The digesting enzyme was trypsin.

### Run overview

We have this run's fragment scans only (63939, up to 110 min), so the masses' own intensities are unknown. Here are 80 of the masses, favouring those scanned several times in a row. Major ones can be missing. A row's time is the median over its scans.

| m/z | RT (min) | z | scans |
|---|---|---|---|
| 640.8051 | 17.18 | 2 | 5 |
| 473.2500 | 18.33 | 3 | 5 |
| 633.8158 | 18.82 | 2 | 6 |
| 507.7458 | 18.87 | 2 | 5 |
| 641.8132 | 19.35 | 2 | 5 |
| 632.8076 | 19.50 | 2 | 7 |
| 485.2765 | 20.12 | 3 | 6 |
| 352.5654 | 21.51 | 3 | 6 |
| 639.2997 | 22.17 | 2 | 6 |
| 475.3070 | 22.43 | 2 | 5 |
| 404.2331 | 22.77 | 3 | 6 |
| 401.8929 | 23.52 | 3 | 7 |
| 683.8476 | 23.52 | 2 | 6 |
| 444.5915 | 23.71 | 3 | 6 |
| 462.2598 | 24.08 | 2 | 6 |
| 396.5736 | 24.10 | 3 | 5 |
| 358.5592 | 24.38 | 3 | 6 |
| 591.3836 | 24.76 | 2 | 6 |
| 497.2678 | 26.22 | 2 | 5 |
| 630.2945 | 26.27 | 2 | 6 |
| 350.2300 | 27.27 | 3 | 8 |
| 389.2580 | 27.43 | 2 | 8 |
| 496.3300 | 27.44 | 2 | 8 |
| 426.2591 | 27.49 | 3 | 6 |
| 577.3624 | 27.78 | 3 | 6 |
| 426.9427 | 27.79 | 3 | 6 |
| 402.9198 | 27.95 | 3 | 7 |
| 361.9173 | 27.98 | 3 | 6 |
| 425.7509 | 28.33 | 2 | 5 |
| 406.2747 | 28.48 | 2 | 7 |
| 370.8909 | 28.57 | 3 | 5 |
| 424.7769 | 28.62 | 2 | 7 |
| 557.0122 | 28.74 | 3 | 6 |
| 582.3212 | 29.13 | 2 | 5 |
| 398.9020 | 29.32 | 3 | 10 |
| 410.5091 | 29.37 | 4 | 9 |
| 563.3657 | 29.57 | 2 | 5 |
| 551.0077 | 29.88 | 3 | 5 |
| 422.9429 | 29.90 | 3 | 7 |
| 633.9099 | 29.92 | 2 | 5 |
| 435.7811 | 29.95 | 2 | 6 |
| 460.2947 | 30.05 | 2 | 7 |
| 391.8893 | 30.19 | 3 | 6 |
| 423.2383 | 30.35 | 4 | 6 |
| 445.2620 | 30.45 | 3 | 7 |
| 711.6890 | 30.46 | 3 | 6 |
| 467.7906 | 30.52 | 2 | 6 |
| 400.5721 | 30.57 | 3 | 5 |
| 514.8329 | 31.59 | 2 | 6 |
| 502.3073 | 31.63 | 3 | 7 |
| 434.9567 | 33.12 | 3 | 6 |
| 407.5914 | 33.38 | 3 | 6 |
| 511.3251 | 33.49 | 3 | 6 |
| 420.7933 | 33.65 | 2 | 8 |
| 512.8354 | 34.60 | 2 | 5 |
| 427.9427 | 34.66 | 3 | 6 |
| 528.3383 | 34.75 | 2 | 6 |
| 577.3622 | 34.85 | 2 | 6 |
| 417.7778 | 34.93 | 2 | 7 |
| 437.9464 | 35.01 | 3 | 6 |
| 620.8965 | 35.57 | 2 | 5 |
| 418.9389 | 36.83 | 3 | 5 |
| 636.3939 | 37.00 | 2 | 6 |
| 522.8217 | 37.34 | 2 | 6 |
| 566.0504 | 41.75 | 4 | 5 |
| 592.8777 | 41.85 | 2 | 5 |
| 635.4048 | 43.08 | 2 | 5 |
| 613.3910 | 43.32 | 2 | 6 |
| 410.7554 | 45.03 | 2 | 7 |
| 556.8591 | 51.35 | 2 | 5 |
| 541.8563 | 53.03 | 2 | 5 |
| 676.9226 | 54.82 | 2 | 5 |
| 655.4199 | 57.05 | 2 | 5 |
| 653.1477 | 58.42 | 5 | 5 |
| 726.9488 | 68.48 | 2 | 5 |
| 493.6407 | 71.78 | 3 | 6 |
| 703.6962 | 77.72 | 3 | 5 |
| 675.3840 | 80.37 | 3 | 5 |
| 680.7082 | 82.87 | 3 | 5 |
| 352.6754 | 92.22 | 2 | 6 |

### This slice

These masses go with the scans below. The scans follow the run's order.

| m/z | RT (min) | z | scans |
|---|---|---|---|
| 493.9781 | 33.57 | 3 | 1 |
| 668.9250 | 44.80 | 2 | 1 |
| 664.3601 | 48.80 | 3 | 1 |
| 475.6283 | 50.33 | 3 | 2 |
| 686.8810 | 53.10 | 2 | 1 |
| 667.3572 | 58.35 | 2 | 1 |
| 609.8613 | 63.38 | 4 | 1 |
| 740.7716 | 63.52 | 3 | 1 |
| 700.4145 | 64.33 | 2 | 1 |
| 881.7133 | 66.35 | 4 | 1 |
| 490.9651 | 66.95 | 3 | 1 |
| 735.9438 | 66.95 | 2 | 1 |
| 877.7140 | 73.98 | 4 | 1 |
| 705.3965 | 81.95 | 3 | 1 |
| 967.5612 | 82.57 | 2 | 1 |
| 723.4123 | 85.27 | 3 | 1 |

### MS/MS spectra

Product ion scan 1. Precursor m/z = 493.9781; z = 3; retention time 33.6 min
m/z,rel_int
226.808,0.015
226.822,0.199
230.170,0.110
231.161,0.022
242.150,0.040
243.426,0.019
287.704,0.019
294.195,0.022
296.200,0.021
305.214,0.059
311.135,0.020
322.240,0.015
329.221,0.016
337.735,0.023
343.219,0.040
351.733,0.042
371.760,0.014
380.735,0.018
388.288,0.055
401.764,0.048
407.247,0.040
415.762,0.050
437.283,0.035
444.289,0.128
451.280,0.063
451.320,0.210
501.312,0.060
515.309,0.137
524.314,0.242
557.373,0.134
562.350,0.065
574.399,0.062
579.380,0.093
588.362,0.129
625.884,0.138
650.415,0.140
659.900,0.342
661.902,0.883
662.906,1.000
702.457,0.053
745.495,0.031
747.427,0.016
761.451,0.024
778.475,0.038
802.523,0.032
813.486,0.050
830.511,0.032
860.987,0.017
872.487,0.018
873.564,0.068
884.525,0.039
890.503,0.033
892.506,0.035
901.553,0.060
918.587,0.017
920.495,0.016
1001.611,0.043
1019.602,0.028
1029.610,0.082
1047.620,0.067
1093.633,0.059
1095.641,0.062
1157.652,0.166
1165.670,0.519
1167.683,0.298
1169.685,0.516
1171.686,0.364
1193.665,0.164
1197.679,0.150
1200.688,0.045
Match: (+304.21)-RLQQAQK(+304.21) - very likely, 95%
Peak annotations: 451.320 y1 | 650.415 y3 | 515.309 b6++ | 557.373 b2-NH3 | 579.380 y2 | 1029.610 b6 | 873.564 a5 | 562.350 y2-NH3 | 451.280 b5++ | 574.399 b2 | 901.553 b5 | 305.214 whole tag | 702.457 b3 | 813.486 b4-NH3 | 415.762 b4++ | 1001.611 a6 | 351.733 b3++ | 343.219 b3-NH3++ | 407.247 b4-NH3++ | 884.525 b5-NH3 | 778.475 y4 | 830.511 b4 | 802.523 a4 | 761.451 y4-NH3 | 231.161 b1++ | 287.704 b2++

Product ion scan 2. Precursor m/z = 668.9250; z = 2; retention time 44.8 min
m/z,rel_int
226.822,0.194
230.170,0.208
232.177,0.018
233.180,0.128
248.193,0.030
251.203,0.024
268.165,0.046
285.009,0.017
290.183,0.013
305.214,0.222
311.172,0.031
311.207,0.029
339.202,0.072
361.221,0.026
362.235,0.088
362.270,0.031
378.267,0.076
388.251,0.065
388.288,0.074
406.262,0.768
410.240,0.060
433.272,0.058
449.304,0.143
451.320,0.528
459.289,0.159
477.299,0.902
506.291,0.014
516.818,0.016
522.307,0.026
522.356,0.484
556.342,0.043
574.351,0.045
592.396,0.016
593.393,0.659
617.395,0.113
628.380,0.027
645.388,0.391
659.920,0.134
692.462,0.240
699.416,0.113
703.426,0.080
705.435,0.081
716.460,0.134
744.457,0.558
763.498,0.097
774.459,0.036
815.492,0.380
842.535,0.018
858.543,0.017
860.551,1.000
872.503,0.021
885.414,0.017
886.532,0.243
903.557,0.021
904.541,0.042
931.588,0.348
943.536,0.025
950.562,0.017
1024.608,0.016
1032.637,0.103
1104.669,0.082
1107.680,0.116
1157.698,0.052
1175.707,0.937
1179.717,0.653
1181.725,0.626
Match: (+304.21)-TAPAVAAK(+304.21) - near certain, 99%
Peak annotations: 860.551 y6 | 477.299 b2 | 406.262 b1 | 593.393 y3 | 744.457 b5 | 451.320 y1 | 522.356 y2 | 645.388 b4 | 815.492 b6 | 931.588 y7 | 886.532 b7 | 692.462 y4 | 305.214 whole tag | 459.289 b2-H2O | 449.304 a2 | 716.460 a5 | 659.920 p-H2O++ | 617.395 a4 | 763.498 y5 | 378.267 a1 | 339.202 int. APAV | 410.240 int. PAVAA | 268.165 int. PAV | 574.351 b3 | 556.342 b3-H2O

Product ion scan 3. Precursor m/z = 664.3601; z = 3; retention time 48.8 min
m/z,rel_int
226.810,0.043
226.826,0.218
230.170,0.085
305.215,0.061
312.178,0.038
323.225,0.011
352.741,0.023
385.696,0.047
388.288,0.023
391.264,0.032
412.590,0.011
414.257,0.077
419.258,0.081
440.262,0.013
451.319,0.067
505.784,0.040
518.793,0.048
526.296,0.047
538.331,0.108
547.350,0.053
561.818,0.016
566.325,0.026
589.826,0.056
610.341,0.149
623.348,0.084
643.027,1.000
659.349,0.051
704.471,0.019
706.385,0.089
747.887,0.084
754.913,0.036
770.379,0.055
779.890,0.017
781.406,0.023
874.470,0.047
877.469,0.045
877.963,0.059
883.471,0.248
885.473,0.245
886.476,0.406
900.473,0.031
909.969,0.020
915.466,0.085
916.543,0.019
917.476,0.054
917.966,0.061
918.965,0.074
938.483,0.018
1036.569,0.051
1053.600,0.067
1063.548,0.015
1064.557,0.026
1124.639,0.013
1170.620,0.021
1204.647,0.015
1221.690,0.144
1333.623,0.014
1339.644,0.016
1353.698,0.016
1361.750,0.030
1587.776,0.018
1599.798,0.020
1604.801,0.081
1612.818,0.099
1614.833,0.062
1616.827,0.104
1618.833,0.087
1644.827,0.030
Match: (+304.21)-NFGM(+15.99)PAPEGYRK(+304.21) - near certain, 99%
Peak annotations: 643.027 p-CH4SO+++ | 1221.690 y8 | 538.331 a2 | 706.385 b4-CH4SO | 623.348 b3 | 419.258 b1 | 414.257 y4++ | 1053.600 y6 | 451.319 y1 | 305.215 whole tag | 770.379 b4 | 1036.569 y6-NH3 | 518.793 y6-NH3++ | 874.470 b6-CH4SO | 391.264 a1 | 1361.750 y10-CH4SO | 566.325 b2 | 1124.639 y7

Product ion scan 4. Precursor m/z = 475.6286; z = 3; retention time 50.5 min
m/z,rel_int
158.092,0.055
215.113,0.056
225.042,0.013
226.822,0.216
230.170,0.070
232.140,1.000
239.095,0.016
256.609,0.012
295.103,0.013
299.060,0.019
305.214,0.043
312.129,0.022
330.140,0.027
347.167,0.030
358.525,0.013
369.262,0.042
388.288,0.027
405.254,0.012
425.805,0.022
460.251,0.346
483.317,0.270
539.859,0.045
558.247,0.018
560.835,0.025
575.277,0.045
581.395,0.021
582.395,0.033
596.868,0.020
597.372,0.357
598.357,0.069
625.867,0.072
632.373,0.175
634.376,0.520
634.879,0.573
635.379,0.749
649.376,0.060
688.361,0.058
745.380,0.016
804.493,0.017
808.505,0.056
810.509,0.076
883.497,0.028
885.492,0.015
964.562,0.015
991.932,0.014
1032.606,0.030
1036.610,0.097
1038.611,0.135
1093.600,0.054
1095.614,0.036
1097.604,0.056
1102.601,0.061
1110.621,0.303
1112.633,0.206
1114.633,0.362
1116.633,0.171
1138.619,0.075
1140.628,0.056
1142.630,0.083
Match: (+304.21)-K(+304.21)LDLN(+0.98)GR - near certain, 99%
Peak annotations: 232.140 y2 | 597.372 b5++ | 460.251 y4 | 483.317 b3++ | 688.361 y6 | 215.113 y2-NH3 | 158.092 y1-NH3 | 539.859 b4++ | 575.277 y5 | 305.214 whole tag | 369.262 b1++ | 347.167 y3 | 330.140 y3-NH3 | 425.805 b2++ | 558.247 y5-NH3

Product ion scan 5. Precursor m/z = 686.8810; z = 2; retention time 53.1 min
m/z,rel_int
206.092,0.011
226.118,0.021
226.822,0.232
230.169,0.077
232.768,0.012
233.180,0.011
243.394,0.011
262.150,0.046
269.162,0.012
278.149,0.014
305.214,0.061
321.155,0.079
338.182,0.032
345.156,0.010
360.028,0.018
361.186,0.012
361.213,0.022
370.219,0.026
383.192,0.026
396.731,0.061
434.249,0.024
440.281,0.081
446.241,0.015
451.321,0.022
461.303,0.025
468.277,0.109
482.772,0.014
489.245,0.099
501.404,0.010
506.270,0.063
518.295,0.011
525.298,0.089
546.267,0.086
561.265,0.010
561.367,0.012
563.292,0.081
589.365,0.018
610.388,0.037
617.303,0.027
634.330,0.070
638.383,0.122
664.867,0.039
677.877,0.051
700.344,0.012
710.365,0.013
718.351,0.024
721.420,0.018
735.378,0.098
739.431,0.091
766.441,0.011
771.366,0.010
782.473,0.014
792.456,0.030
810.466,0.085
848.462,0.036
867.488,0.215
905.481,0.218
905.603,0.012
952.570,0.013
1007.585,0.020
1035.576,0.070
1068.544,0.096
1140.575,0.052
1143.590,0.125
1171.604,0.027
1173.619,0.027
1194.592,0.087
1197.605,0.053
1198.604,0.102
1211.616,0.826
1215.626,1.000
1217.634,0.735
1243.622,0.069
Match: (+304.21)-YGITAGPAYR - very likely, 95%; else (+304.21)-YGLTAGPAYR - long shot, 5%
Peak annotations, taking the likeliest candidate: 905.481 y9 | 867.488 b6 | 638.383 b3 | 468.277 b1 | 489.245 y4-NH3 | 735.378 y7 | 739.431 b4 | 525.298 b2 | 546.267 y5-NH3 | 810.466 b5 | 440.281 a1 | 563.292 y5 | 321.155 y2-NH3 | 634.330 y6 | 1035.576 b8 | 506.270 y4 | 305.214 whole tag | 677.877 p-H2O++ | 610.388 a3 | 848.462 y8 | 338.182 y2 | 792.456 b5-H2O | 617.303 y6-NH3 | 718.351 y7-NH3 | 226.118 int. AGP | 1007.585 a8 | 721.420 b4-H2O | 782.473 a5

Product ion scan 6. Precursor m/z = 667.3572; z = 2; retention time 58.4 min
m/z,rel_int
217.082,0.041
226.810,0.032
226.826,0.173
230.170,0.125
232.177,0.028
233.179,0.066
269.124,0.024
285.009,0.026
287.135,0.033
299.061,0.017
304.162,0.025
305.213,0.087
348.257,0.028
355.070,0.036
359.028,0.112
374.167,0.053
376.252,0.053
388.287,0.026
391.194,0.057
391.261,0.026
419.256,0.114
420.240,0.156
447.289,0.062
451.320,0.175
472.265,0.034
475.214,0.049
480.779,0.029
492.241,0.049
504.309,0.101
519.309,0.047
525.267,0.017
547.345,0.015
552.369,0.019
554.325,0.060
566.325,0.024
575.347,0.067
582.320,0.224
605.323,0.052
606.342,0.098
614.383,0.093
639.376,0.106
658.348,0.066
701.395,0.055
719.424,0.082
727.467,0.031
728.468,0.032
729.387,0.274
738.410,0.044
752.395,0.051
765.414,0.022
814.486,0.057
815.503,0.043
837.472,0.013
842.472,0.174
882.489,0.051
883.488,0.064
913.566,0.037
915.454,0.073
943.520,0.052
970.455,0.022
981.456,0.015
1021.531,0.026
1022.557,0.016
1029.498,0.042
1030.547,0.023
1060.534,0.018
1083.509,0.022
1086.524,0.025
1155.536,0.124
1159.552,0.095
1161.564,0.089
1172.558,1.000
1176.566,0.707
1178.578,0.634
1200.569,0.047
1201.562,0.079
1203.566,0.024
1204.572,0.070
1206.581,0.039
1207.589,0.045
Match: (+304.21)-NYFLTSER - near certain, 99%
Peak annotations: 729.387 b3 | 582.320 b2 | 842.472 b4 | 419.256 b1 | 305.213 whole tag | 915.454 y7 | 658.348 p-H2O++ | 554.325 a2 | 391.194 y3 | 701.395 a3 | 374.167 y3-NH3 | 605.323 y5 | 943.520 b5 | 752.395 y6 | 475.214 y4-NH3 | 492.241 y4 | 287.135 y2-NH3 | 391.261 a1 | 304.162 y2 | 1030.547 b6 | 525.267 int. YFLT

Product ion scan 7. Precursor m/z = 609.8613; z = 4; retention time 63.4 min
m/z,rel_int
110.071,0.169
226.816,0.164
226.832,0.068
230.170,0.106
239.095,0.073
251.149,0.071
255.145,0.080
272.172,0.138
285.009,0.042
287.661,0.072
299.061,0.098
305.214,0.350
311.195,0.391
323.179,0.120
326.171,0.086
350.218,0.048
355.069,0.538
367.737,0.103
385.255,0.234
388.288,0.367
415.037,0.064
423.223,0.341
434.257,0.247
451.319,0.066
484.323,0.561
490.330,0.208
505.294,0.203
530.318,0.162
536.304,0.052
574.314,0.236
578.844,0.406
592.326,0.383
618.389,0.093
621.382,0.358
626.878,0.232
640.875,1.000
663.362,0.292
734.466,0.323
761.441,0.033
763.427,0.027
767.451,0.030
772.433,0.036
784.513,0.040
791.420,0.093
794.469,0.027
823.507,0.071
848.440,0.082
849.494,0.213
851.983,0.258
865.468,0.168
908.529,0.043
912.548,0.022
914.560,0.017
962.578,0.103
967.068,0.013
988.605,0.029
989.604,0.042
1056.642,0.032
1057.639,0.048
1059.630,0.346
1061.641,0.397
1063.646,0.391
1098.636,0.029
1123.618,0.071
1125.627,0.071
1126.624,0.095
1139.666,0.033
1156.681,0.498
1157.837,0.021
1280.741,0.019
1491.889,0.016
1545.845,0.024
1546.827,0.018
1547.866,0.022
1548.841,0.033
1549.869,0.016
Match: (+304.21)-EASAQGK(+304.21)PPLDIHVLPR - near certain, 99%
Peak annotations: 640.875 b7++ | 484.323 y4 | 1156.681 y10 | 578.844 y10++ | 311.195 y5++ | 592.326 b3 | 621.382 y5 | 305.214 whole tag | 1059.630 y9 | 423.223 int. PPLD | 734.466 y6 | 663.362 b4 | 851.983 b11++ | 434.257 b1 | 574.314 b3-H2O | 385.255 y3 | 849.494 y7 | 490.330 int. GK(+304.21) | 505.294 b2 | 110.071 immonium H | 530.318 y9++ | 272.172 y2 | 367.737 y6++ | 962.578 y8 | 791.420 b5 | 618.389 int. QGK(+304.21) | 326.171 int. PLD | 848.440 b6 | 255.145 y2-NH3 | 251.149 int. IH | 823.507 y12++ | 536.304 int. PPLDI | 350.218 int. IHV | 908.529 b12++ | 763.427 a5 | 794.469 b10++ | 1280.741 b7

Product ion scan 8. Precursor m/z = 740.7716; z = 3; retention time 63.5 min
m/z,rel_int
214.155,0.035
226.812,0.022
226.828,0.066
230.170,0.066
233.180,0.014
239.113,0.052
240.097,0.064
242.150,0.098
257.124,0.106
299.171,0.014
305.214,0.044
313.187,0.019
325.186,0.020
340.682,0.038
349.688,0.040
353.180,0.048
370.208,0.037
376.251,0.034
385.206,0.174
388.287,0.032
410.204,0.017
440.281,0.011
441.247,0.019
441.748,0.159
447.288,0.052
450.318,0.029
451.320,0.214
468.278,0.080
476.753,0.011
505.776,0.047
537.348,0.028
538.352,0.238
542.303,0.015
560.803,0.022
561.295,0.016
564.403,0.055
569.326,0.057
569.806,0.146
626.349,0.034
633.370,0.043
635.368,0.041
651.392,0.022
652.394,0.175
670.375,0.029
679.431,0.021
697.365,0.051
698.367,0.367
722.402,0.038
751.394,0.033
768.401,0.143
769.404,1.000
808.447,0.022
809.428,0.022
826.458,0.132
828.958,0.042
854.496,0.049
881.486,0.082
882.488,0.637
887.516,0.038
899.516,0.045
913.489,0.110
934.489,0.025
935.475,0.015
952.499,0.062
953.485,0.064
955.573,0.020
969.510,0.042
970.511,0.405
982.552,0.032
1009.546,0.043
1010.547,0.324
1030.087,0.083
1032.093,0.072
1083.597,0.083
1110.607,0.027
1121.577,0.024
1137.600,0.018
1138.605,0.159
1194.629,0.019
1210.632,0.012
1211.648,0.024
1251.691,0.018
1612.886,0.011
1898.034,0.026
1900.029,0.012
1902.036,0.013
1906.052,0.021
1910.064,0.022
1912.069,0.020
Match: (+304.21)-AAPSSK(+304.21)DLYDLK(+304.21) - very likely, 90%
Peak annotations: 451.320 y1 | 564.403 y2 | 447.288 b2 | 305.214 whole tag | 633.370 b7++ | 828.958 b10++ | 887.516 y10++ | 376.251 b1 | 679.431 y3 | 955.573 y5
Probably mixed in: (+304.21)-YTEALQQIGSSSNSK(+304.21) (3+), giving 538.352 y2 | 569.326 b2 | 652.394 y3 | 698.367 b3 | 769.404 b4 | 826.458 y5 | 882.488 b5 | 913.489 y6 | 970.511 y7 | 1010.547 b6 | 1083.597 y8 | 1138.605 b7 | 1211.648 y9 | 1251.691 b8

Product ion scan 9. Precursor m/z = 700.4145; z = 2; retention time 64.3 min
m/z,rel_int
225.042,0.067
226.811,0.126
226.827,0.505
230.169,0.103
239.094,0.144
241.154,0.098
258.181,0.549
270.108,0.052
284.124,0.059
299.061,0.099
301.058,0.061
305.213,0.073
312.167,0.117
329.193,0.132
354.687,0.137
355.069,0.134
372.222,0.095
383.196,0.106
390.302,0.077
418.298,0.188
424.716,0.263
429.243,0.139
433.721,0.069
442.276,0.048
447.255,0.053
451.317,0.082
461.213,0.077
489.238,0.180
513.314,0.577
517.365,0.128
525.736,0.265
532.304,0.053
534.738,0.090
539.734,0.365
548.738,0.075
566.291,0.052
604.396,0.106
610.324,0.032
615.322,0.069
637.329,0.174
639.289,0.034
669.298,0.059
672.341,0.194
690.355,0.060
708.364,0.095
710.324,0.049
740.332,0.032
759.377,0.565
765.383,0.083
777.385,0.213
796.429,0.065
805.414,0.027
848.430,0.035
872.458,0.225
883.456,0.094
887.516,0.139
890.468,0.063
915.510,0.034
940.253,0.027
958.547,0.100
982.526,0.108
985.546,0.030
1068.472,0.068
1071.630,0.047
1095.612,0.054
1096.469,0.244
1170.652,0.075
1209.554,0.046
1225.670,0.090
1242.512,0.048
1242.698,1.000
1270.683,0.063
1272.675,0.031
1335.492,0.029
Match: (+304.21)-LVSPADALPGR - near certain, 99%
Peak annotations: 513.314 y5 | 418.298 b1 | 887.516 b6 | 329.193 y3 | 517.365 b2 | 312.167 y3-NH3 | 982.526 y10 | 604.396 b3 | 958.547 b7 | 883.456 y9 | 390.302 a1 | 305.213 whole tag | 433.721 y9-NH3++ | 796.429 y8 | 284.124 int. PAD | 442.276 y4 | 1071.630 b8 | 610.324 y6-H2O

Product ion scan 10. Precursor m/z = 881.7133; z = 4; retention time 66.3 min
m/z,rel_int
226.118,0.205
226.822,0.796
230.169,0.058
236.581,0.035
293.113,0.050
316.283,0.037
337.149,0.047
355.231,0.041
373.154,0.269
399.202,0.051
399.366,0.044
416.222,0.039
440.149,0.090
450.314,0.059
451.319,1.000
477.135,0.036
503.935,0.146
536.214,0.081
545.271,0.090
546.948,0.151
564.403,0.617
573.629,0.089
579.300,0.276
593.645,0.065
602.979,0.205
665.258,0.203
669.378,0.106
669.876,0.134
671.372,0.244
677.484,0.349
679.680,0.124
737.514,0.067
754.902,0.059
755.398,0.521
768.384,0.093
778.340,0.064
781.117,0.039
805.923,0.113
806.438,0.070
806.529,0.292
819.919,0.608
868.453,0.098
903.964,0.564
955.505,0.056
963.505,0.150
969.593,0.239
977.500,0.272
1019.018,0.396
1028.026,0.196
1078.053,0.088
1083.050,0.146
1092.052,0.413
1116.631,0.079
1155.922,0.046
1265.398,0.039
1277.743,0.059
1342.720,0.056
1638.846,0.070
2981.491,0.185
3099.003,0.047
Match: (+304.21)-K(+304.21)YGHNEGDEPAFTQPQM(+15.99)YELIK(+304.21) - near certain, 99%
Peak annotations: 451.319 y1 | 564.403 y2 | 819.919 b9++ | 903.964 b11++ | 755.398 b8++ | 1092.052 b14++ | 1019.018 b13-H2O++ | 677.484 y3 | 806.529 y4 | 579.300 b10+++ | 977.500 b12++ | 373.154 int. PQM(+15.99) | 671.372 y8++ | 969.593 y5 | 602.979 b11+++ | 226.118 int. QP | 665.258 int. PQM(+15.99)YE | 1028.026 b13++ | 546.948 b9+++ | 503.935 b8+++ | 1083.050 b14-H2O++ | 669.876 b6++ 13C | 669.378 b6++ | 868.453 b10++ | 440.149 int. M(+15.99)YE | 545.271 int. PAFTQ | 536.214 int. PQM(+15.99)Y | 1116.631 y6 | 1638.846 b9 | 737.514 b1 | 778.340 int. PQM(+15.99)YEL | 1277.743 y8-CH4SO | 293.113 int. YE

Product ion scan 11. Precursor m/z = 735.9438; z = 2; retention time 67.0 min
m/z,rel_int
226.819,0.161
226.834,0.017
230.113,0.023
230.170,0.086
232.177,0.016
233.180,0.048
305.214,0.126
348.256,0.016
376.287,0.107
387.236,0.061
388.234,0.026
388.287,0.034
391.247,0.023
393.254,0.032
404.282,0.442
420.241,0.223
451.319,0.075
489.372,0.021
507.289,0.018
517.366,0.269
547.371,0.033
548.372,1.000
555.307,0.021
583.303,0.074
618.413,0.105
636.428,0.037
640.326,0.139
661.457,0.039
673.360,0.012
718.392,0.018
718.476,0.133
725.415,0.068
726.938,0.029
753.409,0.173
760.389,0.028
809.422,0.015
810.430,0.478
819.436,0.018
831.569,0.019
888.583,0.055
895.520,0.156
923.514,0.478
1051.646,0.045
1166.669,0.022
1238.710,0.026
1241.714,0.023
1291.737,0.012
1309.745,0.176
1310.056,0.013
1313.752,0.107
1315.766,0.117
Match: (+304.21)-DYGIGIPK(+304.21) - near certain, 99%
Peak annotations: 548.372 y2 | 810.430 b5 | 923.514 b6 | 420.241 b1 | 753.409 b4 | 895.520 a6 | 640.326 b3 | 718.476 y4 | 305.214 whole tag | 451.319 y1 | 583.303 b2 | 725.415 a4 | 888.583 y6 | 1051.646 y7 | 661.457 y3 | 726.938 p-H2O++ | 555.307 a2 | 831.569 y5

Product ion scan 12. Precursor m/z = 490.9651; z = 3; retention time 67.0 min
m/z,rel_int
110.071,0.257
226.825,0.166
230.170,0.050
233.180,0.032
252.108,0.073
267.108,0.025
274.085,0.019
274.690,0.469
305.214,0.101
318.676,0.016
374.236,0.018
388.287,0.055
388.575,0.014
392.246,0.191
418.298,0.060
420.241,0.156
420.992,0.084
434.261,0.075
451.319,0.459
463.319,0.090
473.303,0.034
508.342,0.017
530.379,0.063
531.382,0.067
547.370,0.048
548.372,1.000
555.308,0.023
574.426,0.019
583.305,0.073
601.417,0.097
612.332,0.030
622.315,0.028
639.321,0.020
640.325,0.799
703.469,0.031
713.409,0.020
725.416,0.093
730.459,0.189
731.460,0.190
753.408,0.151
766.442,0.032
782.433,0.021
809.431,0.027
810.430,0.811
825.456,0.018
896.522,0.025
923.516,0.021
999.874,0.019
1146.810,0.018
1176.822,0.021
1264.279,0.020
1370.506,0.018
Same neutral mass as scan 11, in a different charge state and at about the same time. The peaks in common include that scan's b1, b2, b3, b4, b5, b6, y1 and y2.
Match: (+304.21)-DYGIGIPK(+304.21) - near certain, 99%
Peak annotations: 548.372 y2 | 810.430 b5 | 640.325 b3 | 274.690 y2++ | 451.319 y1 | 392.246 a1 | 420.241 b1 | 753.408 b4 | 305.214 whole tag | 725.416 a4 | 583.305 b2 | 612.332 a3 | 622.315 b3-H2O | 555.308 a2 | 782.433 a5 | 923.516 b6

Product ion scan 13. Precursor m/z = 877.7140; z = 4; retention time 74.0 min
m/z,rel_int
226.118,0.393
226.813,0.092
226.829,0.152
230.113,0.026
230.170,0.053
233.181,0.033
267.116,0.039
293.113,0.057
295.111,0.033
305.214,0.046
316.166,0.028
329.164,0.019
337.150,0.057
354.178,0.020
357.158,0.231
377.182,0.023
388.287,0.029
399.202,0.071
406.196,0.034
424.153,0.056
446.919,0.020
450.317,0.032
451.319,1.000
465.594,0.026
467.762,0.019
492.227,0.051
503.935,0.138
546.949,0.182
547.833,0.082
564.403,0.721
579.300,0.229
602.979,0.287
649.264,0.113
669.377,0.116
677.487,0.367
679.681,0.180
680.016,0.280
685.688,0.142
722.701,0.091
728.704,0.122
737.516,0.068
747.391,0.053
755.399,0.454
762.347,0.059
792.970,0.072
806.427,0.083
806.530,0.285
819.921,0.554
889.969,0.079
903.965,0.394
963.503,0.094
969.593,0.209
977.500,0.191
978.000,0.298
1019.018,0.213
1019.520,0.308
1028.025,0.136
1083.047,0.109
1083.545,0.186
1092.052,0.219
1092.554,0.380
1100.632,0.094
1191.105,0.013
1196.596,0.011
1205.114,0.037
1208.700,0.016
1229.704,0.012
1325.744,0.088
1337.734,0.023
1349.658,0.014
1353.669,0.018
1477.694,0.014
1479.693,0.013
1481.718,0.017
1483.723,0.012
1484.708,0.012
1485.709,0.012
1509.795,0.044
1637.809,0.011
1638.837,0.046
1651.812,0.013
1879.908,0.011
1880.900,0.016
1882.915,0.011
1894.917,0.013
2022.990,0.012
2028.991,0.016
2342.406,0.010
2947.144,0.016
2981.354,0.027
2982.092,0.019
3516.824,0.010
Compared with scan 10, this peptide measures about 16.00 Da lighter. Shared peaks include that scan's b12++, b13++, b14++, y1, y2, y3, y4 and y5. Shifted by that mass: scan 10's y6 to 1100.632.
Match: (+304.21)-K(+304.21)YGHNEGDEPAFTQPQMYELIK(+304.21) - near certain, 99%
Peak annotations: 451.319 y1 | 564.403 y2 | 819.921 b9++ | 755.399 b8++ | 903.965 b11++ | 226.118 int. QP | 1092.554 b14++ 13C | 677.487 y3 | 1019.520 b13-H2O++ 13C | 978.000 b12++ 13C | 602.979 b11+++ | 806.530 y4 | 357.158 int. PQM | 579.300 b10+++ | 1092.052 b14++ | 1019.018 b13-H2O++ | 969.593 y5 | 977.500 b12++ | 1083.545 b14-NH3++ | 546.949 b9+++ | 685.688 b13+++ | 503.935 b8+++ | 1028.025 b13++ | 669.377 b6++ | 649.264 int. PQMYE | 1083.047 b14-H2O++ | 1100.632 y6 | 1325.744 y8 | 547.833 b4++ | 737.516 b1 | 762.347 int. PQMYEL | 293.113 int. YE | 424.153 int. MYE | 305.214 whole tag | 1638.837 b9 | 1509.795 b8 | 267.116 int. MY-CO | 406.196 int. YEL | 295.111 int. MY | 316.166 int. PAF | 230.113 int. TQ | 465.594 b7+++ | 377.182 int. FTQ | 1337.734 b6 | 354.178 int. QPQ | 1208.700 b5

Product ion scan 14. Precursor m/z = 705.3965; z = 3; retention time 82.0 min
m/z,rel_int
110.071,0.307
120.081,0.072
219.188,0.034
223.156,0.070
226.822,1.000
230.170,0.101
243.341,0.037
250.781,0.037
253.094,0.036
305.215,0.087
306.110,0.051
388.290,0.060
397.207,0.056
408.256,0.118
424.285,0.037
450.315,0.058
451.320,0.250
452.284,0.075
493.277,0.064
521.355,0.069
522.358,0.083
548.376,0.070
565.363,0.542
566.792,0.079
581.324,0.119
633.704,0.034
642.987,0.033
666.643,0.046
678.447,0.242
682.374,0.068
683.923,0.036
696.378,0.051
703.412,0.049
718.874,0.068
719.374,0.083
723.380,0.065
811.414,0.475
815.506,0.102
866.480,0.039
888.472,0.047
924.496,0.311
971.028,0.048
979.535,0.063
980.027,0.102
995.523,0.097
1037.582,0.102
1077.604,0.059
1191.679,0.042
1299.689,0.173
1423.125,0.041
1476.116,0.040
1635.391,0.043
Match: (+304.21)-FETEIIFDHINK(+304.21) - near certain, 99%
Peak annotations: 565.363 y2 | 811.414 b4 | 924.496 b5 | 110.071 immonium H | 451.320 y1 | 678.447 y3 | 1299.689 b8 | 581.324 b2 | 408.256 y4++ | 1037.582 b6 | 815.506 y4 | 305.215 whole tag | 719.374 b9++ 13C | 452.284 b1 | 120.081 immonium F | 682.374 b3 | 718.874 b9++ | 1077.604 y6 | 424.285 a1 | 253.094 int. DH

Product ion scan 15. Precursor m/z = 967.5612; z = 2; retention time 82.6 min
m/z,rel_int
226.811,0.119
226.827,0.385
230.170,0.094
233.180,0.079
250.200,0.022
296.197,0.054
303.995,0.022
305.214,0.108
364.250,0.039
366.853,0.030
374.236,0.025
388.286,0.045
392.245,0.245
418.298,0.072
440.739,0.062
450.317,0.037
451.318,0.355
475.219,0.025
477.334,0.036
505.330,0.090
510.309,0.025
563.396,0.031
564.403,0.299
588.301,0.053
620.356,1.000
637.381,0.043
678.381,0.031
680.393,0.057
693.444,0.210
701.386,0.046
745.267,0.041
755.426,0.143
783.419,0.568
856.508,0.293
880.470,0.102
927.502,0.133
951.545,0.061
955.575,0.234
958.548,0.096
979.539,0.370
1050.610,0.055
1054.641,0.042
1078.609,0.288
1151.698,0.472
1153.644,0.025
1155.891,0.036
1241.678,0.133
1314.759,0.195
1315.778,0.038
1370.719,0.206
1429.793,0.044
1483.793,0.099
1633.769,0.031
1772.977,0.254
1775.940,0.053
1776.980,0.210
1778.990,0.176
Match: (+304.21)-SLDYPVVYELK(+304.21) - near certain, 99%
Peak annotations: 620.356 b3 | 783.419 b4 | 1151.698 y7 | 979.539 b6 | 451.318 y1 | 564.403 y2 | 856.508 y4 | 1078.609 b7 | 392.245 b1 | 955.575 y5 | 693.444 y3 | 1370.719 b9 | 1314.759 y8 | 755.426 a4 | 1241.678 b8 | 305.214 whole tag | 880.470 b5 | 1483.793 b10 | 958.548 p-H2O++ | 505.330 b2 | 951.545 a6 | 1050.610 a7 | 296.197 int. PVV | 588.301 int. PVVYE | 701.386 int. PVVYEL | 1429.793 y9 | 1054.641 y6 | 364.250 a1 | 477.334 a2 | 475.219 int. DYPV

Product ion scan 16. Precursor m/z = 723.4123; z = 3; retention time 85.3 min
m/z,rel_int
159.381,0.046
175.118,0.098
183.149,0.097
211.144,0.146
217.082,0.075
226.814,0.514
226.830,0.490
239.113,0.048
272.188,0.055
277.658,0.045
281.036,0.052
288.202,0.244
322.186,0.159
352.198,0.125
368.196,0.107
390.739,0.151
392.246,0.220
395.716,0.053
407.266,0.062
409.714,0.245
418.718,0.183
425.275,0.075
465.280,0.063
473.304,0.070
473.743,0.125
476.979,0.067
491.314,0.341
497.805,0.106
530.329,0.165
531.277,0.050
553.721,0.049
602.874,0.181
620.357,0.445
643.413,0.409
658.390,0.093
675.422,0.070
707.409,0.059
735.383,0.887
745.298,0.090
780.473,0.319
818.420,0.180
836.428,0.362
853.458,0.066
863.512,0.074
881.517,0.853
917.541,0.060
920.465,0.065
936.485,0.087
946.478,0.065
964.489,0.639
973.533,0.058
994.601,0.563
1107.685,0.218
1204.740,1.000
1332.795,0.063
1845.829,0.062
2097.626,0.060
Match: (+304.21)-SVEDTQPLITHLIELR - near certain, 99%
Peak annotations: 1204.740 y10 | 735.383 b4 | 881.517 y7 | 964.489 b6 | 994.601 y8 | 620.357 b3 | 643.413 y5 | 836.428 b5 | 491.314 b2 | 780.473 y6 | 288.202 y2 | 392.246 b1 | 1107.685 y9 | 602.874 y10++ | 818.420 b5-H2O | 530.329 y4 | 390.739 y6++ | 211.144 int. PL | 352.198 int. ITH | 497.805 y8++ | 175.118 y1 | 183.149 int. PL-CO | 658.390 y11-NH3++ | 425.275 int. PLIT | 217.082 int. DT | 863.512 y7-H2O | 473.304 b2-H2O | 675.422 int. PLITHL | 946.478 b6-H2O | 1332.795 y11 | 465.280 int. LITH | 239.113 int. TH

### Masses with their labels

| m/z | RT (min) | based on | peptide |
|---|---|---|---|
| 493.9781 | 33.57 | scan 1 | (+304.21)-RLQQAQK(+304.21) |
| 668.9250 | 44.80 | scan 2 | (+304.21)-TAPAVAAK(+304.21) |
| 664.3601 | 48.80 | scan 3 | (+304.21)-NFGM(+15.99)PAPEGYRK(+304.21) |
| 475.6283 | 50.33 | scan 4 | (+304.21)-K(+304.21)LDLN(+0.98)GR |
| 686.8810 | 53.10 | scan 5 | (+304.21)-YGITAGPAYR |
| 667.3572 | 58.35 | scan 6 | (+304.21)-NYFLTSER |
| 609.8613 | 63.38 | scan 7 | (+304.21)-EASAQGK(+304.21)PPLDIHVLPR |
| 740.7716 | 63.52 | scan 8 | (+304.21)-AAPSSK(+304.21)DLYDLK(+304.21) |
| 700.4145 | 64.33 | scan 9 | (+304.21)-LVSPADALPGR |
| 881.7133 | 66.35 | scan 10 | (+304.21)-K(+304.21)YGHNEGDEPAFTQPQM(+15.99)YELIK(+304.21) |
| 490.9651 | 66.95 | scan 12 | (+304.21)-DYGIGIPK(+304.21) |
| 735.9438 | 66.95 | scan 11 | (+304.21)-DYGIGIPK(+304.21) |
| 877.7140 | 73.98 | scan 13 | (+304.21)-K(+304.21)YGHNEGDEPAFTQPQMYELIK(+304.21) |
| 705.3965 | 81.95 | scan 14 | (+304.21)-FETEIIFDHINK(+304.21) |
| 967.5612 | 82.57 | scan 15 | (+304.21)-SLDYPVVYELK(+304.21) |
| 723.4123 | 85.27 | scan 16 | (+304.21)-SVEDTQPLITHLIELR |